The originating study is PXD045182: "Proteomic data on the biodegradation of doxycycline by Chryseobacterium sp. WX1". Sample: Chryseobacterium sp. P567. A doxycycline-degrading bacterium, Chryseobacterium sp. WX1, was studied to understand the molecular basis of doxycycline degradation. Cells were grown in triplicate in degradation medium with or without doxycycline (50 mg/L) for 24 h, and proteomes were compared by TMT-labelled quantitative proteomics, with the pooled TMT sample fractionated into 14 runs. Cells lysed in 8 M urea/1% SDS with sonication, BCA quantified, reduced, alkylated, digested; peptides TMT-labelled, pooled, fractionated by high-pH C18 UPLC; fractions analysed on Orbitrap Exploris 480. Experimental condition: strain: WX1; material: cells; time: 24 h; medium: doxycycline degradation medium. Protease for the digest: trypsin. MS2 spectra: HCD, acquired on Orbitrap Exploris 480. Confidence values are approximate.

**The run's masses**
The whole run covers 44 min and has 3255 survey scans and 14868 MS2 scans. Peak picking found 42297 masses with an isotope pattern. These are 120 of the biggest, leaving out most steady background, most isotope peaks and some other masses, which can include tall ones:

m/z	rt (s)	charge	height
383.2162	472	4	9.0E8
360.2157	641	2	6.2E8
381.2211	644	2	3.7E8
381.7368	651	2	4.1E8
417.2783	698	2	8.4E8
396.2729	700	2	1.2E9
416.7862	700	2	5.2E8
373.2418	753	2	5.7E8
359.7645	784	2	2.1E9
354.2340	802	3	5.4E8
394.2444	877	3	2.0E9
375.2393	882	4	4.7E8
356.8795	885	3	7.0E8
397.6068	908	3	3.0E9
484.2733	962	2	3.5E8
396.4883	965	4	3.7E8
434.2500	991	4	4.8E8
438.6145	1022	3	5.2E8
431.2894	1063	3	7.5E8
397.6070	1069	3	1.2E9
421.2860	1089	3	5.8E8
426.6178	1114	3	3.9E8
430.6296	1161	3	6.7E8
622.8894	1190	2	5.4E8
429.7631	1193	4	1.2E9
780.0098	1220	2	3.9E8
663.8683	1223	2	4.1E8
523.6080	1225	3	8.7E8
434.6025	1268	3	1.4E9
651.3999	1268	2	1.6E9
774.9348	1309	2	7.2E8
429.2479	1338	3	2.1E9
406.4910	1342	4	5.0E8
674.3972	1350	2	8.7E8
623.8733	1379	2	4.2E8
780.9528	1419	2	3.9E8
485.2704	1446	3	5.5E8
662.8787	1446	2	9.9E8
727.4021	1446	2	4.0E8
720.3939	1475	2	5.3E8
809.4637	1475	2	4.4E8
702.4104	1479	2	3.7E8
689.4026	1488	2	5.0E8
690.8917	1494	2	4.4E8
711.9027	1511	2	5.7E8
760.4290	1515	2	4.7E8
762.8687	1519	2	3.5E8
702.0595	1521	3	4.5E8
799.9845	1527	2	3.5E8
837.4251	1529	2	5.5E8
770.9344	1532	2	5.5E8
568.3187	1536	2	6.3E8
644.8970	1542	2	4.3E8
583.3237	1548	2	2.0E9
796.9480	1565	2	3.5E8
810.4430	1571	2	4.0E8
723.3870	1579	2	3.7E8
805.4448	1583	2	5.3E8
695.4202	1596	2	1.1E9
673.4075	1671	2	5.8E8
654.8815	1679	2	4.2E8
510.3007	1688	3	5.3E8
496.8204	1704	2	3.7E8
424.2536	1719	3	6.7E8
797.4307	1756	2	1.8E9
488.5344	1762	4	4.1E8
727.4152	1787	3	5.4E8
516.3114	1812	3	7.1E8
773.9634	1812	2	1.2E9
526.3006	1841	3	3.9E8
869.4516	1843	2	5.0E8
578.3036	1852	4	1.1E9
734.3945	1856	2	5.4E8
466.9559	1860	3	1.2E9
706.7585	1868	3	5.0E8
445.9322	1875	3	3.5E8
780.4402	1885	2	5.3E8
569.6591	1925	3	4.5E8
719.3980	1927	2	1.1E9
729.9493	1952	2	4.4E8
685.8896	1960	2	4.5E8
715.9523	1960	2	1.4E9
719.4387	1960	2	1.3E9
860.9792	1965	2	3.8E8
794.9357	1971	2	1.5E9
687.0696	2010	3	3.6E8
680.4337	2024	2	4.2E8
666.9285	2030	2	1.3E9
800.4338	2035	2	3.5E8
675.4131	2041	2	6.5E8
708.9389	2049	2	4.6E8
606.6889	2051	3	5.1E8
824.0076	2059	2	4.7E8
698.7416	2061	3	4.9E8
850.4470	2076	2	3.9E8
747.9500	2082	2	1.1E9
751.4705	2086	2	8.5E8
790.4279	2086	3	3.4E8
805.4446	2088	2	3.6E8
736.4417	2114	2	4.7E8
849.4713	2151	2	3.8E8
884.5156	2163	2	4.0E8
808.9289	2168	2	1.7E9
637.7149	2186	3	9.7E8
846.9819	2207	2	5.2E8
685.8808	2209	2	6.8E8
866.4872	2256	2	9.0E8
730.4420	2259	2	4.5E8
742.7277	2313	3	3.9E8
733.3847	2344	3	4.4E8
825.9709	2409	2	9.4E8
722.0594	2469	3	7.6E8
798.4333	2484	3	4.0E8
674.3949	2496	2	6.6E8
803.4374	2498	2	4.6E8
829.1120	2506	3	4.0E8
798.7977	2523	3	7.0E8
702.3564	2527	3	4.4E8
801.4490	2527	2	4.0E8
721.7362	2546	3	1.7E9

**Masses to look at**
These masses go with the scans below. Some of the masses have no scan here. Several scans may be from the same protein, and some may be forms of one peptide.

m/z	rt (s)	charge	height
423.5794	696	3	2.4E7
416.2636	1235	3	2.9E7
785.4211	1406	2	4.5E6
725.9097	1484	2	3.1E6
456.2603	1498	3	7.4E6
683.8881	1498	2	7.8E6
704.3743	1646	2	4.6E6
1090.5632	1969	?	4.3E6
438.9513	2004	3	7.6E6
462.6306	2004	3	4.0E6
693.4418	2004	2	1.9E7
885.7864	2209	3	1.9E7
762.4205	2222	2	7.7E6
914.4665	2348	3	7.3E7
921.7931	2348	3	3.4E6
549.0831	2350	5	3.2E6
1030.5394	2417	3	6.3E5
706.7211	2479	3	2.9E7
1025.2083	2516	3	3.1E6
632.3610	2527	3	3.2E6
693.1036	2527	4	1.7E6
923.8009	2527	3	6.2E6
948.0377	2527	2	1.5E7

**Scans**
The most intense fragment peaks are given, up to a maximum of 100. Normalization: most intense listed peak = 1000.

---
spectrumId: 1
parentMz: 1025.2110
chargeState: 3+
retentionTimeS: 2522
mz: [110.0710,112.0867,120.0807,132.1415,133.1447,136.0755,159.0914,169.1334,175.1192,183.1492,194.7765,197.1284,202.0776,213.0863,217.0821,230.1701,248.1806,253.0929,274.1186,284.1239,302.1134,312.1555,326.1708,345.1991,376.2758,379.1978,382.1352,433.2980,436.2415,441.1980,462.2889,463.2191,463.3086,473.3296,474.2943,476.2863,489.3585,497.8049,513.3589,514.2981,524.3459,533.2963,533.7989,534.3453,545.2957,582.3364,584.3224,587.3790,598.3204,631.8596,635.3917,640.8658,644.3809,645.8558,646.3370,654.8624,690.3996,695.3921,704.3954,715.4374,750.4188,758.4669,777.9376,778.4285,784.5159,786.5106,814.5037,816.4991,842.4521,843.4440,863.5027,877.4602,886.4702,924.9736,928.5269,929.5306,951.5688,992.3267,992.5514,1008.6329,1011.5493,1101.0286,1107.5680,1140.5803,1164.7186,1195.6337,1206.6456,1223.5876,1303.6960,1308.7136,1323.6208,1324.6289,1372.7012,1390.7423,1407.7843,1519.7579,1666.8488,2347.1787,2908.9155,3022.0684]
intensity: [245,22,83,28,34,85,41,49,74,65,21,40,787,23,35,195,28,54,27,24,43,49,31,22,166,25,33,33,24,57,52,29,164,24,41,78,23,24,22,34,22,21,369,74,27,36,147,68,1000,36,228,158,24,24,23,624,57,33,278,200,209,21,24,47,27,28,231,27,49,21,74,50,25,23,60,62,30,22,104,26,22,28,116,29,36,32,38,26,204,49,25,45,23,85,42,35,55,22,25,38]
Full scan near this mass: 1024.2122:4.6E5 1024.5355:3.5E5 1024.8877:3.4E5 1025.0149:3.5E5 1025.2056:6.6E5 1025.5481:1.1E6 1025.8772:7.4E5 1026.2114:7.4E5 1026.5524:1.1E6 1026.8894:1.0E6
Likeliest peptide: (+229.16)-MLLQVHDELVFESP(+15.99)IDEIDAASK(+229.16) (25%) / another sequence or form (75%)
Ions assigned: y1 (376.2758); y2 (463.3086); y3 (534.3453); y10 (1303.6960); y12 (1519.7579); y13 (1666.8488); b2 (474.2943); b3 (587.3790); b4 (715.4374); b5 (814.5037); b6 (951.5688); b6(2+) (476.2863); b7(2+) (533.7989); b8 (1195.6337); b8(2+) (598.3204); b9 (1308.7136); b9(2+) (654.8624); b10 (1407.7843); b10(2+) (704.3954); b11(2+) (777.9376); b12(2+) (842.4521); b9-18(2+) (645.8558); b10-18(2+) (695.3921); b13-17(2+) (877.4602); a5 (786.5106); internal ES (217.0821); internal HD (253.0929); internal HDE (382.1352); internal VFES (463.2191); H immonium (110.0710); F immonium (120.0807); whole tag (230.1701)

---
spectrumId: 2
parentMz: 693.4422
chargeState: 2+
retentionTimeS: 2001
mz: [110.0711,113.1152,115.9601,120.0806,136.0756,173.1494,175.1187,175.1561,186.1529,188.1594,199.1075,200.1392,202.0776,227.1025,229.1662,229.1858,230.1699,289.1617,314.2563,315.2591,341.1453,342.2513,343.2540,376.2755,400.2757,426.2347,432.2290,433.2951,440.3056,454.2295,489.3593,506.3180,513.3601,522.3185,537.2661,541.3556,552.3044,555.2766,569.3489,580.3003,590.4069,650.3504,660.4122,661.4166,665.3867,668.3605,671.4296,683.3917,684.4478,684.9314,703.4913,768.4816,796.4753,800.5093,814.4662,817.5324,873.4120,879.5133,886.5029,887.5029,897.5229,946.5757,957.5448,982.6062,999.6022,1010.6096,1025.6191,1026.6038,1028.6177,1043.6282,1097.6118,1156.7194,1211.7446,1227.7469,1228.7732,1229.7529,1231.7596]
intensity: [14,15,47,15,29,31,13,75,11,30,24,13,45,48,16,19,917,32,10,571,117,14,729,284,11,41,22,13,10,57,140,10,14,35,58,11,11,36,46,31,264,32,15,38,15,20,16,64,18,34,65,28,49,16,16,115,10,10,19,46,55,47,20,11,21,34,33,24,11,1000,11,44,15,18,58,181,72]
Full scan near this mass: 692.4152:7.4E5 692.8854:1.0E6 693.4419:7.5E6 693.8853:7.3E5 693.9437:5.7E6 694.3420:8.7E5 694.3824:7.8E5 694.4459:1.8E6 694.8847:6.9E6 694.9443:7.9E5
Likeliest peptide: (+229.16)-IPENITIK(+229.16) (98%)
Ions assigned: y1 (376.2755); y2 (489.3593); y3 (590.4069); y4 (703.4913); y5 (817.5324); y6 (946.5757); y7 (1043.6282); y7(2+) (522.3185); b1 (343.2540); b2 (440.3056); b3 (569.3489); b4 (683.3917); b5 (796.4753); b6 (897.5229); b7 (1010.6096); y5-17 (800.5093); y7-18 (1025.6191); y7-17 (1026.6038); b4-18 (665.3867); b6-18 (879.5133); a1 (315.2591); a3 (541.3556); a5 (768.4816); a7 (982.6062); prec-17(2+) (684.9314); internal PE-28 (199.1075); internal PE (227.1025); internal PEN (341.1453); internal PENI (454.2295); internal PENIT (555.2766); internal PENITI (668.3605); whole tag (230.1699)

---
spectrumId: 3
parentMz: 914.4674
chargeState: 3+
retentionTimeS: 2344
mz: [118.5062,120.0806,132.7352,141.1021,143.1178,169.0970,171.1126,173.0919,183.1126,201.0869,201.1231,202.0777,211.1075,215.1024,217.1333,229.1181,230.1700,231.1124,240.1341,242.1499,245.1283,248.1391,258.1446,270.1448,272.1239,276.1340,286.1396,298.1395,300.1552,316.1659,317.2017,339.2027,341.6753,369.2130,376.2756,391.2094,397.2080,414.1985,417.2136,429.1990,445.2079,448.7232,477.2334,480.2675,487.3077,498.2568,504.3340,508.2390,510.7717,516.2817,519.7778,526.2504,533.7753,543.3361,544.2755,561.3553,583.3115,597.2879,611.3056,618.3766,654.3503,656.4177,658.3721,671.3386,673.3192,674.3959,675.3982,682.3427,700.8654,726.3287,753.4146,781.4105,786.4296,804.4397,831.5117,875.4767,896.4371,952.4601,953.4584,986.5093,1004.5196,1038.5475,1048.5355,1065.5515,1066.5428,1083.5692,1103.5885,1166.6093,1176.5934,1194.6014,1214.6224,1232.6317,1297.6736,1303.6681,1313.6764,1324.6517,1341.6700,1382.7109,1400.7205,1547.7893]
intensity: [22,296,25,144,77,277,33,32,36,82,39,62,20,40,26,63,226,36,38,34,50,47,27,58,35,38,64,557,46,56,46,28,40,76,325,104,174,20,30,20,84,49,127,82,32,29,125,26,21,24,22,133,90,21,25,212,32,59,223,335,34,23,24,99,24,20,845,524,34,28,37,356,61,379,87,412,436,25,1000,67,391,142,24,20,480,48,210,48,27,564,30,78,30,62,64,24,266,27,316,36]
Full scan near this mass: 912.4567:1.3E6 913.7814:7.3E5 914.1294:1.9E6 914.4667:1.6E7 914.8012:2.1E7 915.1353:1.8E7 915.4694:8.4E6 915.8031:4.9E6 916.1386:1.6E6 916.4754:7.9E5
Likeliest peptide: (+229.16)-SYMAVDGIQFPAEVEAEGGGQK(+229.16) (99%)
Ions assigned: y1 (376.2756); y2 (504.3340); y3 (561.3553); y4 (618.3766); y5 (675.3982); y6 (804.4397); y7 (875.4767); y8 (1004.5196); y9 (1103.5885); y10 (1232.6317); y11 (1303.6681); y12 (1400.7205); y12(2+) (700.8654); y13 (1547.7893); b1 (317.2017); b2 (480.2675); b3 (611.3056); b4 (682.3427); b5 (781.4105); b6 (896.4371); b7 (953.4584); b8 (1066.5428); b9 (1194.6014); b10 (1341.6700); y2-17 (487.3077); y5-17 (658.3721); y6-18 (786.4296); y8-18 (986.5093); y10-18 (1214.6224); y12-18 (1382.7109); b8-18 (1048.5355); b9-18 (1176.5934); b10-17 (1324.6517); a3 (583.3115); a4 (654.3503); a5 (753.4146); a8 (1038.5475); a9 (1166.6093); a10 (1313.6764); internal PA-28 (141.1021); internal AV-28 (143.1178); internal PA (169.0970); internal AV (171.1126); internal AE-28 (173.0919); internal AE (201.0869); internal EV-28 (201.1231); internal EV-18 (211.1075); internal VD (215.1024); internal FP-28 (217.1333); internal EV (229.1181); internal IQ (242.1499); internal FP (245.1283); internal QF-28 (248.1391); internal VDG (272.1239); internal QF (276.1340); internal AVD (286.1396); internal PAE (298.1395); internal AEV (300.1552); internal FPA (316.1659); internal PAEV (397.2080); internal DGIQ (414.1985); internal AEVE (429.1990); internal FPAE (445.2079); internal PAEVE (526.2504); internal PAEVEA (597.2879); F immonium (120.0806); whole tag (230.1700)

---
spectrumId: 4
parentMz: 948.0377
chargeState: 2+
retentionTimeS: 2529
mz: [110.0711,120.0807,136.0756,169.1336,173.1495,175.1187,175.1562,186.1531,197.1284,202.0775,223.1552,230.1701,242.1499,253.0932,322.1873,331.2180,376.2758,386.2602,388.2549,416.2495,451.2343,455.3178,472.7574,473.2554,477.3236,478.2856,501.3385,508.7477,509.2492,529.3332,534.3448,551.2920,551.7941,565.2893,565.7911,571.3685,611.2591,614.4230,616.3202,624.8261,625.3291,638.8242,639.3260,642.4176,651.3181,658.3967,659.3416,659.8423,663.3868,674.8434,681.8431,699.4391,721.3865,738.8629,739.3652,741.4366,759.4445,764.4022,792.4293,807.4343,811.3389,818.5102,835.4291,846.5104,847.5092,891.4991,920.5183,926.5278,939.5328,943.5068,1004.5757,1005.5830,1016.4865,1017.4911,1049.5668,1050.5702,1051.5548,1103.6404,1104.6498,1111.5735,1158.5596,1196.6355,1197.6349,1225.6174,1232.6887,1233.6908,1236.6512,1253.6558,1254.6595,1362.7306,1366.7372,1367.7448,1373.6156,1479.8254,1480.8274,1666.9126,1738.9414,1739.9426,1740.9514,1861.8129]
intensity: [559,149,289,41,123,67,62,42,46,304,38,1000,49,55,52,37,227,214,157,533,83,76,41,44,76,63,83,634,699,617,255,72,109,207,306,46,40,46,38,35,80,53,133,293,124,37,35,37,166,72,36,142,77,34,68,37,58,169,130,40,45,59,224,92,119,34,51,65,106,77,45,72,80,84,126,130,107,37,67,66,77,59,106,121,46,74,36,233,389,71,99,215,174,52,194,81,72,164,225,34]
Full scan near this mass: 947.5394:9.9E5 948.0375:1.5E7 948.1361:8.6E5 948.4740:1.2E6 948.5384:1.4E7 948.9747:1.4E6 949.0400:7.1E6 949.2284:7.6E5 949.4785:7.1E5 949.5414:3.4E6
Likeliest peptide: (+229.16)-WLIGFTGVEEGTK(+229.16) (99%)
Ions assigned: y1 (376.2758); y2 (477.3236); y3 (534.3448); y4 (663.3868); y5 (792.4293); y6 (891.4991); y8 (1049.5668); y9 (1196.6355); y10 (1253.6558); y11 (1366.7372); y12 (1479.8254); b1 (416.2495); b2 (529.3332); b3 (642.4176); b4 (699.4391); b5 (846.5104); b7 (1004.5757); b8 (1103.6404); b9 (1232.6887); a1 (388.2549); a2 (501.3385); a3 (614.4230); a5 (818.5102); prec-17(2+) (939.5328); F immonium (120.0807); whole tag (230.1701); y8 M+1 (1050.5702)

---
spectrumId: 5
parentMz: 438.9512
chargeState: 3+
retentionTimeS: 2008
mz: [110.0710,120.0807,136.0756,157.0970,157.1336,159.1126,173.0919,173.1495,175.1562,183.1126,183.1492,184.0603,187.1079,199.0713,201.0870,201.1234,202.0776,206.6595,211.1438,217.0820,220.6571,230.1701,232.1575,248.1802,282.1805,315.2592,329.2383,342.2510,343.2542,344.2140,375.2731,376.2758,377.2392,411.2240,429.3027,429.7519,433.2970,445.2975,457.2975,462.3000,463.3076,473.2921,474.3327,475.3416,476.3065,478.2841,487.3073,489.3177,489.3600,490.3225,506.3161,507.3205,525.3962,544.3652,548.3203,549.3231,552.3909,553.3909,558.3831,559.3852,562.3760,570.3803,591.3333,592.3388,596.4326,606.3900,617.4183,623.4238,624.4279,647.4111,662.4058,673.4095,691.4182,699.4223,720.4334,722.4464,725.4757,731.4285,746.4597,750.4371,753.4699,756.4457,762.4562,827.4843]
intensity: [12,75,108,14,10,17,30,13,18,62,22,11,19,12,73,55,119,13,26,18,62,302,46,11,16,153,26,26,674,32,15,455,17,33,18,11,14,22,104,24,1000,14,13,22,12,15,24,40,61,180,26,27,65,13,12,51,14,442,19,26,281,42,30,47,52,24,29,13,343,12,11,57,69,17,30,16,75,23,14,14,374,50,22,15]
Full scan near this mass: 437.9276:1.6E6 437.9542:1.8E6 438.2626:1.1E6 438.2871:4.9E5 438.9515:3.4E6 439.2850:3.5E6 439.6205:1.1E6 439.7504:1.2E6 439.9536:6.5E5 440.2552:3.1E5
Likeliest peptide: (+229.16)-IPLAEVSK(+229.16) (99%)
Ions assigned: y1 (376.2758); y2 (463.3076); y2(2+) (232.1575); y3 (562.3760); y4 (691.4182); y5 (762.4562); b1 (343.2542); b3 (553.3909); b4 (624.4279); b5 (753.4699); y2-18 (445.2975); y3-18 (544.3652); y4-18 (673.4095); y7-17(2+) (478.2841); a1 (315.2592); a3 (525.3962); a4 (596.4326); a5 (725.4757); internal VS-28 (159.1126); internal AE-28 (173.0919); internal PL-28 (183.1492); internal VS (187.1079); internal AE (201.0870); internal PL (211.1438); internal PLA (282.1805); internal PLAE (411.2240); whole tag (230.1701)

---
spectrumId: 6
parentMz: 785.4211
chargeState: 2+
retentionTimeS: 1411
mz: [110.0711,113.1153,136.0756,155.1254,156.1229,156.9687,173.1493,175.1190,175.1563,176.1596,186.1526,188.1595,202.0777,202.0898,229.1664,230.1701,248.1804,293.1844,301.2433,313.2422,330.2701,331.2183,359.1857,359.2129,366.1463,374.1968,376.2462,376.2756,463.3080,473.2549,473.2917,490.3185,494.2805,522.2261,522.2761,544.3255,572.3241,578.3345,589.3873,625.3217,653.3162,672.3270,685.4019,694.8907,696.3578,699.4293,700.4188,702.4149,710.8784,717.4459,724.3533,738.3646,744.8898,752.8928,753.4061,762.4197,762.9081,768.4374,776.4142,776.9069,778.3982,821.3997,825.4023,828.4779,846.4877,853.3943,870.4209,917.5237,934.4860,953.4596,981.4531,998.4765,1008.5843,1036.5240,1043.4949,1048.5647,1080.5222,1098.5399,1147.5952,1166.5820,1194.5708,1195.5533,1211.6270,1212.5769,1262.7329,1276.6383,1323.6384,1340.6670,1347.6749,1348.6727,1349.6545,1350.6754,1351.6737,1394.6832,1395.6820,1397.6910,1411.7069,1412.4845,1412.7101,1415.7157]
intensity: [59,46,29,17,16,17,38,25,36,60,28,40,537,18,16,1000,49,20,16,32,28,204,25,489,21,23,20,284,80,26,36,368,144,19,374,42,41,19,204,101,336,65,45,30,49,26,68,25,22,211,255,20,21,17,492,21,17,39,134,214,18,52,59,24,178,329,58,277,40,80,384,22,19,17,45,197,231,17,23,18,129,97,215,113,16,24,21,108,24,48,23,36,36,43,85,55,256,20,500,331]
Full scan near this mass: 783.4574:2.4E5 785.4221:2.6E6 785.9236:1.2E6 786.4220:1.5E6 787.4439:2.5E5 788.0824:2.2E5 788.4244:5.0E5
Likeliest peptide: (+229.16)-EYMAEQVNK(+229.16) (99%)
Ions assigned: y1 (376.2756); y2 (490.3185); y3 (589.3873); y4 (717.4459); y5 (846.4877); y6 (917.5237); y7 (1048.5647); y8 (1211.6270); b1 (359.2129); b2 (522.2761); b3 (653.3162); b4 (724.3533); b5 (853.3943); b6 (981.4531); b7 (1080.5222); b8 (1194.5708); y2-17 (473.2917); y4-17 (700.4188); y5-18 (828.4779); a1 (331.2183); a2 (494.2805); a3 (625.3217); a4 (696.3578); a5 (825.4023); a6 (953.4596); prec-18(2+) (776.4142); prec-17(2+) (776.9069); internal YMA (366.1463); Y immonium (136.0756); whole tag (230.1701)

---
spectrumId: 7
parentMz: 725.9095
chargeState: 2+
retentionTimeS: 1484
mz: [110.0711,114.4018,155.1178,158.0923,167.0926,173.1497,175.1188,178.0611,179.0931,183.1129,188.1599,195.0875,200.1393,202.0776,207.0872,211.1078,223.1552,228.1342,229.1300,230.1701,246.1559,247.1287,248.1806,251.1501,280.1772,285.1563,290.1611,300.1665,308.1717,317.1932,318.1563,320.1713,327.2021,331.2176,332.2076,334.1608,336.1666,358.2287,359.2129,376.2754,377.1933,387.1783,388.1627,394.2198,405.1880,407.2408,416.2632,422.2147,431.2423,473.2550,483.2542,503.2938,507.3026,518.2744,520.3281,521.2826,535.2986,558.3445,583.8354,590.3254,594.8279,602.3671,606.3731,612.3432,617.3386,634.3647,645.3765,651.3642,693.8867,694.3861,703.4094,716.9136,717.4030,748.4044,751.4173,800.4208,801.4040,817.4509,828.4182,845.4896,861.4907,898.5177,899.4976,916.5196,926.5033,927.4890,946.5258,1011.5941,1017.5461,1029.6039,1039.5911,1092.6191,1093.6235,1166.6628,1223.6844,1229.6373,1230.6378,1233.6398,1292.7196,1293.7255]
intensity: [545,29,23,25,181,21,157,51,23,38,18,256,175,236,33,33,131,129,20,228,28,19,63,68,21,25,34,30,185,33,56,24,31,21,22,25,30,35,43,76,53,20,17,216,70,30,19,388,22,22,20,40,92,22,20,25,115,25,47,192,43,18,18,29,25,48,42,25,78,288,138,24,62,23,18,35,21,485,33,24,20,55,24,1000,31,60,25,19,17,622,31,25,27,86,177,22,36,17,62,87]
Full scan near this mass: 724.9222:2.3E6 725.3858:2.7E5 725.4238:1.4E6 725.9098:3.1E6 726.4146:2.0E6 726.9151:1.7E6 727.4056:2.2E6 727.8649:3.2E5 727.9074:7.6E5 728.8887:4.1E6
Likeliest peptide: NLGHIVNISSVAAR (99%)
Ions assigned: y1 (175.1188); y2 (246.1559); y3 (317.1932); y4 (416.2632); y5 (503.2938); y6 (590.3254); y7 (703.4094); y8 (817.4509); y9 (916.5196); y10 (1029.6039); y11 (1166.6628); y11(2+) (583.8354); y12 (1223.6844); y12(2+) (612.3432); b2 (228.1342); b3 (285.1563); b4 (422.2147); b5 (535.2986); b6 (634.3647); b7 (748.4044); b8 (861.4907); y1-17 (158.0923); y2-17 (229.1300); y3-17 (300.1665); y8-17 (800.4208); y9-18 (898.5177); y9-17 (899.4976); y10-18 (1011.5941); b2-17 (211.1078); b4-17 (405.1880); b6-17 (617.3386); b10-18 (1017.5461); b12-17(2+) (594.8279); a2 (200.1393); a4 (394.2198); a5 (507.3026); a6 (606.3731); prec-17(2+) (717.4030); internal GH-28 (167.0926); internal GH (195.0875); internal HI-28 (223.1552); internal HI (251.1501); internal LGH (308.1717); internal IVN (327.2021); internal GHIV (407.2408); H immonium (110.0711)

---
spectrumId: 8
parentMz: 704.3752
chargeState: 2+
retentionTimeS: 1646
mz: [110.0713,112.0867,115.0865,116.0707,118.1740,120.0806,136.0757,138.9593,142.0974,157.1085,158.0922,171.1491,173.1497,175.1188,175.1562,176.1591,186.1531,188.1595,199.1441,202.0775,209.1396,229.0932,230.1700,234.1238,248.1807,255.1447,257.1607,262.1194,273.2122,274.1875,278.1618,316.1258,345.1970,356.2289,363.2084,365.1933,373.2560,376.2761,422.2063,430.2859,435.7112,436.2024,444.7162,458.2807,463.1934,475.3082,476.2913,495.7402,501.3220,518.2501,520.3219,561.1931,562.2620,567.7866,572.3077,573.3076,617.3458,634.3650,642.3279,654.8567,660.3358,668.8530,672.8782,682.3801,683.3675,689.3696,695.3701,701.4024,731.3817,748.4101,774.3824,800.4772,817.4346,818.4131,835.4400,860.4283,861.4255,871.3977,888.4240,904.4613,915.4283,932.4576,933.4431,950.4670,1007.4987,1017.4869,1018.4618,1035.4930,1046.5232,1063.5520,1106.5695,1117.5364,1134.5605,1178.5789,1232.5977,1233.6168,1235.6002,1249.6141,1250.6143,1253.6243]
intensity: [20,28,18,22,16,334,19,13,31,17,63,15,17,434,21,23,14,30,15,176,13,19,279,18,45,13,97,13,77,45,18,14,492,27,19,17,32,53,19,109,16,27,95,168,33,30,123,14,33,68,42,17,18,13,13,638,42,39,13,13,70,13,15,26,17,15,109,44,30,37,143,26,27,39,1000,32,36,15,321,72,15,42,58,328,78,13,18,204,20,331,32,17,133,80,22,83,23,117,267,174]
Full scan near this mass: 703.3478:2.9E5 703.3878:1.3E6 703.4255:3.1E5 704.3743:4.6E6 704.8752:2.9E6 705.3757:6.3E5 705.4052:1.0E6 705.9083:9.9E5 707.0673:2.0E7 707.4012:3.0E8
Likeliest peptide: (+229.16)-DIN(+0.98)SNNFVVR (99%)
Ions assigned: y1 (175.1188); y2 (274.1875); y3 (373.2560); y4 (520.3219); y5 (634.3650); y6 (748.4101); y7 (835.4400); y8 (950.4670); y9 (1063.5520); b1 (345.1970); b2 (458.2807); b3 (573.3076); b4 (660.3358); b5 (774.3824); b6 (888.4240); b7 (1035.4930); b8 (1134.5605); y1-18 (157.1085); y1-17 (158.0922); y2-17 (257.1607); y3-17 (356.2289); y5-17 (617.3458); y6-17 (731.3817); y7-18 (817.4346); y7-17 (818.4131); y8-18 (932.4576); y8-17 (933.4431); y9-17 (1046.5232); b4-18 (642.3279); b6-17 (871.3977); b7-18 (1017.4869); b7-17 (1018.4618); b8-17 (1117.5364); a2 (430.2859); a6 (860.4283); a7 (1007.4987); a8 (1106.5695); prec-18(2+) (695.3701); internal VV-28 (171.1491); internal VV (199.1441); internal NN (229.0932); internal NF-28 (234.1238); internal NF (262.1194); internal SNN (316.1258); internal SNNF (463.1934); R-17 immonium (112.0867); F immonium (120.0806); whole tag (230.1700); a6 M+1 (861.4255)

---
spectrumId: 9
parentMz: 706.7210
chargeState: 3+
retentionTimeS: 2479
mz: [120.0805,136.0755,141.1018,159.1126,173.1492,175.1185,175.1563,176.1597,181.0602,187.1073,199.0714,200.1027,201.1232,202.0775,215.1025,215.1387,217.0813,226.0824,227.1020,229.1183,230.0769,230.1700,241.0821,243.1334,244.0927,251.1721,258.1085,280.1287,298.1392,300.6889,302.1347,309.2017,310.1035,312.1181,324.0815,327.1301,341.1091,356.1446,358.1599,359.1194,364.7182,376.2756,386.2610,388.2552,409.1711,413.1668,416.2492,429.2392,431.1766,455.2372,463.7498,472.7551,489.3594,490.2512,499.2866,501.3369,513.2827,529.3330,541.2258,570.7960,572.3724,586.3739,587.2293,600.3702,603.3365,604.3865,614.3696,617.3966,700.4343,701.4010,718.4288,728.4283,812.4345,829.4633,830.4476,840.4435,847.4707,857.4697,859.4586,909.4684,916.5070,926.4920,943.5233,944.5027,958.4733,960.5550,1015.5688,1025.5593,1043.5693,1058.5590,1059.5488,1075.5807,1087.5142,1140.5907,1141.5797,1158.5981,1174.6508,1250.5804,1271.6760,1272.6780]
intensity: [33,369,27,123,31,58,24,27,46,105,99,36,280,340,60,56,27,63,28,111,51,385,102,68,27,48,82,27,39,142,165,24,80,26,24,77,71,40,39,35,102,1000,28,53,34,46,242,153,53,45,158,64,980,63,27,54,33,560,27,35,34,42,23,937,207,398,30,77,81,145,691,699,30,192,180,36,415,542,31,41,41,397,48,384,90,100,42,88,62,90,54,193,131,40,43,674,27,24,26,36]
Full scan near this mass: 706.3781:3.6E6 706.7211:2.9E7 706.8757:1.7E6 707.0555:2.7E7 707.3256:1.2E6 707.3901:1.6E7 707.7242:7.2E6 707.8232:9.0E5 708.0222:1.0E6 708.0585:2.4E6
Likeliest peptide: (+229.16)-WLAQESVDLENDLK(+229.16) (99%)
Ions assigned: y1 (376.2756); y2 (489.3594); y3 (604.3865); y4 (718.4288); y5 (847.4707); y6 (960.5550); y7 (1075.5807); y8 (1174.6508); b1 (416.2492); b2 (529.3330); b3 (600.3702); b4 (728.4283); b5 (857.4697); b6 (944.5027); b7 (1043.5693); b8 (1158.5981); b9 (1271.6760); y3-18 (586.3739); y4-17 (701.4010); y5-18 (829.4633); y5-17 (830.4476); y6-17 (943.5233); y7-17 (1058.5590); b5-17 (840.4435); b6-18 (926.4920); b7-18 (1025.5593); b8-18 (1140.5907); b8-17 (1141.5797); a1 (388.2552); a2 (501.3369); a3 (572.3724); a4 (700.4343); a6 (916.5070); internal SV-28 (159.1126); internal SV (187.1073); internal ES-18 (199.0714); internal AQ (200.1027); internal DL-28 (201.1232); internal VD (215.1025); internal LE-28 (215.1387); internal ES (217.0813); internal EN-18 (226.0824); internal DL (229.1183); internal ND (230.0769); internal LE (243.1334); internal EN (244.0927); internal QE (258.1085); internal SVD (302.1347); internal END-18 (341.1091); internal DLE (358.1599); internal END (359.1194); internal ESVD (431.1766); whole tag (230.1700); b9 M+1 (1272.6780)

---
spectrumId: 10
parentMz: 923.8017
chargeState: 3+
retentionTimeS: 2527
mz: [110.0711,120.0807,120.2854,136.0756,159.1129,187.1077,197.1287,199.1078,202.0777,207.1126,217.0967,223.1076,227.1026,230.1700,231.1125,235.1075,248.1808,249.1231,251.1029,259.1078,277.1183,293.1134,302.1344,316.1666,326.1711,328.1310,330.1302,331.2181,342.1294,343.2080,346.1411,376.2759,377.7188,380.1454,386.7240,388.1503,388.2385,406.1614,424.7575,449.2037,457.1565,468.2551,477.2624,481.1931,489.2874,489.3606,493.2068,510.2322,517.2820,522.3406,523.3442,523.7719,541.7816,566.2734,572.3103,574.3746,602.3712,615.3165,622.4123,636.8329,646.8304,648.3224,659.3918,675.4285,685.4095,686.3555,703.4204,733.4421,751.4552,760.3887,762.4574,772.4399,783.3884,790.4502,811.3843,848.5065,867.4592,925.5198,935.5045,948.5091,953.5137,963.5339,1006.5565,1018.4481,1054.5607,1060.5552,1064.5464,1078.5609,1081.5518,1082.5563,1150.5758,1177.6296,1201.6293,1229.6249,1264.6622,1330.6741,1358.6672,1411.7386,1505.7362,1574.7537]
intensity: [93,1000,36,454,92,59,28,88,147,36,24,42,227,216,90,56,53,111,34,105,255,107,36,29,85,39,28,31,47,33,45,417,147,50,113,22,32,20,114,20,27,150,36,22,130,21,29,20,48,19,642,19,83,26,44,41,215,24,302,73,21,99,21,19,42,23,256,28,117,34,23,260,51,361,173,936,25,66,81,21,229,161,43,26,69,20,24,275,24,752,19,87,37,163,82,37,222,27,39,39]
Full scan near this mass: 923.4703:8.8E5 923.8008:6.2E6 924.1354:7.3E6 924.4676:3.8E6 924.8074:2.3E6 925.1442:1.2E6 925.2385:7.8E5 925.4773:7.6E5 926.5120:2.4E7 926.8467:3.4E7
Likeliest peptide: (+229.16)-TGTITSYEFEFSVDDPEVFK(+229.16) (99%)
Ions assigned: y1 (376.2759); y2 (523.3442); y3 (622.4123); y4 (751.4552); y5 (848.5065); y5(2+) (424.7575); y6 (963.5339); y7 (1078.5609); y8 (1177.6296); y9 (1264.6622); y10 (1411.7386); b1 (331.2181); b2 (388.2385); b3 (489.2874); b4 (602.3712); b5 (703.4204); b6 (790.4502); b7 (953.5137); b8 (1082.5563); b9 (1229.6249); b10 (1358.6672); b11 (1505.7362); y4-18 (733.4421); y7-18 (1060.5552); b5-18 (685.4095); b6-18 (772.4399); b7-18 (935.5045); b8-18 (1064.5464); b12-18 (1574.7537); a4 (574.3746); a5 (675.4285); a6 (762.4574); a7 (925.5198); a8 (1054.5607); a9 (1201.6293); a10 (1330.6741); internal SV-28 (159.1129); internal SV (187.1077); internal PE-28 (199.1078); internal FS-28 (207.1126); internal FS-18 (217.0967); internal SY-28 (223.1076); internal PE (227.1026); internal FS (235.1075); internal EF-28 (249.1231); internal SY (251.1029); internal EF-18 (259.1078); internal EF (277.1183); internal YE (293.1134); internal SVD (302.1344); internal PEV (326.1711); internal VDD (330.1302); internal DPE (342.1294); internal SYE (380.1454); internal EFE-18 (388.1503); internal EFE (406.1614); internal FSVD (449.2037); internal DDPE (457.1565); internal TSYE (481.1931); F immonium (120.0807); Y immonium (136.0756); whole tag (230.1700)

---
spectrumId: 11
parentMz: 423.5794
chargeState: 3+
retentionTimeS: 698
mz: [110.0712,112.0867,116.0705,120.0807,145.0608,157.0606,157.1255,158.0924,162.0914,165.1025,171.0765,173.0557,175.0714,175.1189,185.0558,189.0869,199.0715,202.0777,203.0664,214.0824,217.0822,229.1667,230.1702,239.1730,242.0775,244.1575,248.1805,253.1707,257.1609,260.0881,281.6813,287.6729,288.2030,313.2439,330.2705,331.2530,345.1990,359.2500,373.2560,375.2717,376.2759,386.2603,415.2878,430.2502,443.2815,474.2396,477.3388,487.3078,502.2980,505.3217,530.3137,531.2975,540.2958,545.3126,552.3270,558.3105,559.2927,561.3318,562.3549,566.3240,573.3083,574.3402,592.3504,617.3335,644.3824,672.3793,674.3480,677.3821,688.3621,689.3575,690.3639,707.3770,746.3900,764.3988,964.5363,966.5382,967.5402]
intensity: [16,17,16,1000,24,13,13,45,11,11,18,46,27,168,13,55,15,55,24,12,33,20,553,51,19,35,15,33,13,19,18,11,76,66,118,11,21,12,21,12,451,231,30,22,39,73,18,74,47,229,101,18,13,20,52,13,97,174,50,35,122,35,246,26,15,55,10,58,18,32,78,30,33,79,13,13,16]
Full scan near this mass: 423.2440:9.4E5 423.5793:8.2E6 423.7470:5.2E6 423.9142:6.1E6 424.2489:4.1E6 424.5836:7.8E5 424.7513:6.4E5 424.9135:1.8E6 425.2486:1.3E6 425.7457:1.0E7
Likeliest peptide: FK(+229.16)GDSEK(+229.16) (99%)
Ions assigned: y1 (376.2759); y2 (505.3217); y3 (592.3504); y4 (707.3770); y6(2+) (561.3318); b2(2+) (253.1707); b3 (562.3549); b3(2+) (281.6813); b4 (677.3821); y1-17 (359.2500); y2-18 (487.3078); y2-18(2+) (244.1575); y3-18 (574.3402); y3-18(2+) (287.6729); y6-18(2+) (552.3270); a2 (477.3388); internal GD-28 (145.0608); internal GD (173.0557); internal DS-28 (175.0714); internal DS-18 (185.0558); internal SE-28 (189.0869); internal SE-18 (199.0715); internal DS (203.0664); internal SE (217.0822); internal GDS-18 (242.0775); internal GDS (260.0881); internal K(+229.16)G (415.2878); internal K(+229.16)GD (530.3137); F immonium (120.0807); whole tag (230.1702)

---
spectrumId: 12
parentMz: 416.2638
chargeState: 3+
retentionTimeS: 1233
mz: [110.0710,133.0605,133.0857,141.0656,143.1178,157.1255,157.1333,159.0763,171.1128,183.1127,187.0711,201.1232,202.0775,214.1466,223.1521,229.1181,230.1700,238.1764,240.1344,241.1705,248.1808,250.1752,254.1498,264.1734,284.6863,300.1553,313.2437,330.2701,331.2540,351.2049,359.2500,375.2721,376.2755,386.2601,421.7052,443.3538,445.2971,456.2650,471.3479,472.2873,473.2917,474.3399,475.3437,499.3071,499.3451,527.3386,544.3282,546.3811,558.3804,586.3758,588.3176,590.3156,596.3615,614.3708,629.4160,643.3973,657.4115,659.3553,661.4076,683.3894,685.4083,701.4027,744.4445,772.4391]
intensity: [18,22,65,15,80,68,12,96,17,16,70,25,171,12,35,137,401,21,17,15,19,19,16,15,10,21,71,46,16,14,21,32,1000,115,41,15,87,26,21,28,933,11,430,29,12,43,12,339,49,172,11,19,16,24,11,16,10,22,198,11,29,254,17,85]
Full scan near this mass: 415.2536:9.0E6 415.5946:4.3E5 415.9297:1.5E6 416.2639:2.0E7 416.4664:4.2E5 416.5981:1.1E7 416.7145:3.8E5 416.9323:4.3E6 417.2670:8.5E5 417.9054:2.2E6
Likeliest peptide: DK(+229.16)LDAVK(+229.16) (95%)
Ions assigned: y1 (376.2755); y2 (475.3437); y2(2+) (238.1764); y3 (546.3811); y4 (661.4076); b2 (473.2917); b3 (586.3758); b4 (701.4027); b4(2+) (351.2049); b5 (772.4391); y1-17 (359.2500); y4-18 (643.3973); b2-17 (456.2650); b3-18(2+) (284.6863); b4-18 (683.3894); a2 (445.2971); a3 (558.3804); a5 (744.4445); internal AV-28 (143.1178); internal DA-28 (159.0763); internal AV (171.1128); internal DA (187.0711); internal LD-28 (201.1232); internal LD (229.1181); internal LDA (300.1553); internal K(+229.16)L-28 (443.3538); internal K(+229.16)L (471.3479); internal K(+229.16)LDA (657.4115); whole tag (230.1700)

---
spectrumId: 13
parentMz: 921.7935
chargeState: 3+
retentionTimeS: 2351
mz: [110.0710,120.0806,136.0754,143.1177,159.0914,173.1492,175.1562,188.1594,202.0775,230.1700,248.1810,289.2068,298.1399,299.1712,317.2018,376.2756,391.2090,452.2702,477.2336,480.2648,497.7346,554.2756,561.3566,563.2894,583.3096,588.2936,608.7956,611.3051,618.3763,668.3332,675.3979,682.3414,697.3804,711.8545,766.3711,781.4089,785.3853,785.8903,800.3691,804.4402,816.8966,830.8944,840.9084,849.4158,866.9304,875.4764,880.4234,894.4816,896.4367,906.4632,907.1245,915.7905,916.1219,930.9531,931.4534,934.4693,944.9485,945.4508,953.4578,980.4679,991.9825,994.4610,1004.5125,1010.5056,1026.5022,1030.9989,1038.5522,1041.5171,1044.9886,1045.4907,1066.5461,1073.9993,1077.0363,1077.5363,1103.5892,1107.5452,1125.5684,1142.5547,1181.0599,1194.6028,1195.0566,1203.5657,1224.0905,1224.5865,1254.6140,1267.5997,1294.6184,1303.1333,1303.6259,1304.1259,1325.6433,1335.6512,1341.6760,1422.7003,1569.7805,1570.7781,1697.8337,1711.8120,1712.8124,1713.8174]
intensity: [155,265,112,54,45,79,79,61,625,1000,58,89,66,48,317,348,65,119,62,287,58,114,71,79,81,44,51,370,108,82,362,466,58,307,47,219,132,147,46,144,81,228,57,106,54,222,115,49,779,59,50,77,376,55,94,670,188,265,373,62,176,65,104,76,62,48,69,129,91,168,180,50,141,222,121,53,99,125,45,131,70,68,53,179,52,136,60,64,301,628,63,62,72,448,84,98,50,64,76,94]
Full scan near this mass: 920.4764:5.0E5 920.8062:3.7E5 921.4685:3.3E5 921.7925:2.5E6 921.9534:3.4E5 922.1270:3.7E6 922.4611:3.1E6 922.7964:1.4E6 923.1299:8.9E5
Relative to scan 3, this peptide measures about 21.98 Da heavier. Shared peaks include that scan's y1, y3, y4, y5, y6, y7, y8 and y9. Shifted by that mass, divided by the ion's charge: scan 3's y10 to 1254.6140, y11 to 1325.6433, y12 to 1422.7003, y12(2+) to 711.8545, y13 to 1569.7805.
Likeliest peptide: (+229.16)-SYMAVDGIQFPAEVEAEGGGQK(+229.16) with a sodium ion in place of a proton (+21.982 Da) (unlocalised) (90%)
Ions assigned: y1 (376.2756); y3 (561.3566); y4 (618.3763); y5 (675.3979); y6 (804.4402); y7 (875.4764); y8 (1004.5125); y9 (1103.5892); y10 (1254.6140); y11 (1325.6433); y12 (1422.7003); y12(2+) (711.8545); y13 (1569.7805); y13(2+) (785.3853); y14 (1697.8337); y14(2+) (849.4158); y16(2+) (934.4693); y17(2+) (991.9825); y18(2+) (1041.5171); y19(2+) (1077.0363); y20(2+) (1142.5547); y21(2+) (1224.0905); b1 (317.2018); b2 (480.2648); b3 (611.3051); b4 (682.3414); b5 (781.4089); b6 (896.4367); b7 (953.4578); b8 (1066.5461); b9 (1194.6028); b10 (1341.6760); y14-17(2+) (840.9084); a1 (289.2068); a2 (452.2702); a3 (583.3096); a8 (1038.5522); prec-18(3+) (915.7905); prec-17(3+) (916.1219); internal GIQ (299.1712); F immonium (120.0806); Y immonium (136.0754); whole tag (230.1700); y13(2+) M+1 (785.8903); y19(2+) M+1 (1077.5363); y13 M+1 (1570.7781)

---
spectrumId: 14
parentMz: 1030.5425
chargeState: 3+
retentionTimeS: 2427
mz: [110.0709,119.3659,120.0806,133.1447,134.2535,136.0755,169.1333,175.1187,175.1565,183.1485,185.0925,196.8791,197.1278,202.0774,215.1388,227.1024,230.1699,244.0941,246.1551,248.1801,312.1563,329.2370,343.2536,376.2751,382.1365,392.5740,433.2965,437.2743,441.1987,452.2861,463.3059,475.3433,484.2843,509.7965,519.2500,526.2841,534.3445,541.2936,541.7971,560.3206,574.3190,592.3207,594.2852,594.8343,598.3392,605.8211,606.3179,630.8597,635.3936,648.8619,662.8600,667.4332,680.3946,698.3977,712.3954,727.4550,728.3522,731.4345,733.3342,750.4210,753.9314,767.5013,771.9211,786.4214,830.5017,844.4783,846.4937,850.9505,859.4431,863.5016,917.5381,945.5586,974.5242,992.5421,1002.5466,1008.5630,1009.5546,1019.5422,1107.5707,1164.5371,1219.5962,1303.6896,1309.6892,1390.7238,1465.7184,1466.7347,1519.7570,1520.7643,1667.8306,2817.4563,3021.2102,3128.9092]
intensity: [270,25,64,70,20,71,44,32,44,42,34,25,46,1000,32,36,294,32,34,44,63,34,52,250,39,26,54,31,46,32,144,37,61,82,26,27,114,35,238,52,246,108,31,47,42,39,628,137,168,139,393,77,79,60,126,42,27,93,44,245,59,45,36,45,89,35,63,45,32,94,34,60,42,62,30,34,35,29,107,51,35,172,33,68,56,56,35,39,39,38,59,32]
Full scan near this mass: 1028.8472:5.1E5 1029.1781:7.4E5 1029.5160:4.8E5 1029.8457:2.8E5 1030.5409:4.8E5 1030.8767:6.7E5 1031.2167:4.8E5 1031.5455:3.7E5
Likeliest peptide: (+229.16)-M(+15.99)LLQVHDELVFESP(+15.99)IDEIDAASK(+229.16) (65%) / another sequence or form (35%)
Ions assigned: y1 (376.2751); y2 (463.3059); y3 (534.3445); y10 (1303.6896); y11 (1390.7238); y12 (1519.7570); b4 (731.4345); b5 (830.5017); b6(2+) (484.2843); b7(2+) (541.7971); b8(2+) (606.3179); b9(2+) (662.8600); b10(2+) (712.3954); b4-64 (667.4332); internal HDE (382.1365); H immonium (110.0709); F immonium (120.0806); whole tag (230.1699); y12 M+1 (1520.7643)

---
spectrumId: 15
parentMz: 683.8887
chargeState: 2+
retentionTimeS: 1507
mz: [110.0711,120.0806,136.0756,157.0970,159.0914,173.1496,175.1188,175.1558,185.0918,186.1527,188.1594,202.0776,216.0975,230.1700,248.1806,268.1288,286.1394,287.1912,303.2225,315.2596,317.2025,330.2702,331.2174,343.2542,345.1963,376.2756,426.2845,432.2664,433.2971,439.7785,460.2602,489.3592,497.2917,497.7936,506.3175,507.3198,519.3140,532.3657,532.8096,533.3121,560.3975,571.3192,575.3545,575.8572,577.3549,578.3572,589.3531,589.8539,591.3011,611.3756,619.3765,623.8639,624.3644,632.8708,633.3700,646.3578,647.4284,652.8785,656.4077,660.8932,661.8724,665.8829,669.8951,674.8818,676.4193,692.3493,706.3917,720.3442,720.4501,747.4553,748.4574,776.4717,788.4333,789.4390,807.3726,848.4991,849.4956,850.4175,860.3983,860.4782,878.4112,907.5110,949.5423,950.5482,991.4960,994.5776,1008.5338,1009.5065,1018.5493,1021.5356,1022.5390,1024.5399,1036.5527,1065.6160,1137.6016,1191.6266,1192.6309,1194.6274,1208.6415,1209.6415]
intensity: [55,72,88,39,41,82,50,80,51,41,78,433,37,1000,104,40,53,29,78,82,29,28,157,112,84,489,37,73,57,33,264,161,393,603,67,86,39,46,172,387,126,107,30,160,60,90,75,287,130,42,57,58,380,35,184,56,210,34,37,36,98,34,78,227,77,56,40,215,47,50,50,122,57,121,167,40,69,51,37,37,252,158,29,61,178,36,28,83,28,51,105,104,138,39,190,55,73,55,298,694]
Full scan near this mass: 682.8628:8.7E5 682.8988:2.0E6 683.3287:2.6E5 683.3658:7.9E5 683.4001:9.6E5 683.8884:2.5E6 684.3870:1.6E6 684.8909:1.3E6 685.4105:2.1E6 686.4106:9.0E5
Likeliest peptide: (+229.16)-TEMESALK(+229.16) (95%)
Ions assigned: y1 (376.2756); y2 (489.3592); y3 (560.3975); y4 (647.4284); y5 (776.4717); y6 (907.5110); y7 (1036.5527); b1 (331.2174); b2 (460.2602); b3 (591.3011); b4 (720.3442); b5 (807.3726); b6 (878.4112); b7 (991.4960); y7-18 (1018.5493); b6-18 (860.3983); a1 (303.2225); a2 (432.2664); a4 (692.3493); a6 (850.4175); prec-18(2+) (674.8818); whole tag (230.1700)

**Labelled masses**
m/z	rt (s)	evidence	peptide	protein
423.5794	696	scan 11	FK(+229.16)GDSEK(+229.16)	SDR family NAD(P)-dependent oxidoreductase (A0A411DS69)
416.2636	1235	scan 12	DK(+229.16)LDAVK(+229.16)	DUF4292 domain-containing protein (A0A411DJZ7)
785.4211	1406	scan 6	(+229.16)-EYMAEQVNK(+229.16)	a variant or close relative of polA
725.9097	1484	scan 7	NLGHIVNISSVAAR	SDR family NAD(P)-dependent oxidoreductase (A0A411DS69)
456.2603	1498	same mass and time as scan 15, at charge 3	(+229.16)-TEMESALK(+229.16)	polA
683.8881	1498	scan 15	(+229.16)-TEMESALK(+229.16)	polA
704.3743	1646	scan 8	(+229.16)-DIN(+0.98)SNNFVVR	polA
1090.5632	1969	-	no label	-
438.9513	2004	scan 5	(+229.16)-IPLAEVSK(+229.16)	polA
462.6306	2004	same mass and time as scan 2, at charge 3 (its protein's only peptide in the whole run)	(+229.16)-IPENITIK(+229.16)	FAD-binding oxidoreductase (A0A411DPW9) (rests on one peptide)
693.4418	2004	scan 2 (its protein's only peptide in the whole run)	(+229.16)-IPENITIK(+229.16)	FAD-binding oxidoreductase (A0A411DPW9) (rests on one peptide)
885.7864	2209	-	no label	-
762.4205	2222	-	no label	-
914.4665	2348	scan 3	(+229.16)-SYMAVDGIQFPAEVEAEGGGQK(+229.16)	DUF4292 domain-containing protein (A0A411DJZ7)
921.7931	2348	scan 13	(+229.16)-SYMAVDGIQFPAEVEAEGGGQK(+229.16) with a sodium ion in place of a proton (+21.982 Da) (unlocalised)	DUF4292 domain-containing protein (A0A411DJZ7)
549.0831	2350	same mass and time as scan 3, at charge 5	(+229.16)-SYMAVDGIQFPAEVEAEGGGQK(+229.16)	DUF4292 domain-containing protein (A0A411DJZ7)
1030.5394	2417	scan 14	(+229.16)-M(+15.99)LLQVHDELVFESP(+15.99)IDEIDAASK(+229.16) (uncertain)	polA, if the peptide is right
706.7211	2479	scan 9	(+229.16)-WLAQESVDLENDLK(+229.16)	polA
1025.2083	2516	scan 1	(+229.16)-MLLQVHDELVFESP(+15.99)IDEIDAASK(+229.16) (only a guess)	polA, if the peptide is right
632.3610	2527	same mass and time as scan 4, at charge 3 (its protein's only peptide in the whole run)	(+229.16)-WLIGFTGVEEGTK(+229.16)	SRPBCC domain-containing protein (A0A411DRB8) (rests on one peptide)
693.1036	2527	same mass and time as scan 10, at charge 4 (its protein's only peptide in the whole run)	(+229.16)-TGTITSYEFEFSVDDPEVFK(+229.16)	6-phosphogluconate dehydrogenase (A0A411DLP0) (rests on one peptide)
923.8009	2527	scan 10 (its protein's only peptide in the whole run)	(+229.16)-TGTITSYEFEFSVDDPEVFK(+229.16)	6-phosphogluconate dehydrogenase (A0A411DLP0) (rests on one peptide)
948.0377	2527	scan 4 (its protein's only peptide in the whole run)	(+229.16)-WLIGFTGVEEGTK(+229.16)	SRPBCC domain-containing protein (A0A411DRB8) (rests on one peptide)

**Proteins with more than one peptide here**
- Scans 3, 12 and 13: 2 peptides of DUF4292 domain-containing protein (EU348_05575, A0A411DJZ7, Chryseobacterium indologenes). These scans cover residues 54-60 and 187-208 of its 228 residues.
- Scans 5, 6, 8, 9 and 15: 5 peptides of DNA polymerase I (polA, A0A411DN72, Chryseobacterium indologenes) or of its close relatives. Scans 1 and 14 may belong here too.
- Scans 7 and 11: 2 peptides of SDR family NAD(P)-dependent oxidoreductase (EU348_19190, A0A411DS69, Chryseobacterium indologenes). These scans cover residues 128-141 and 192-198 of its 249 residues.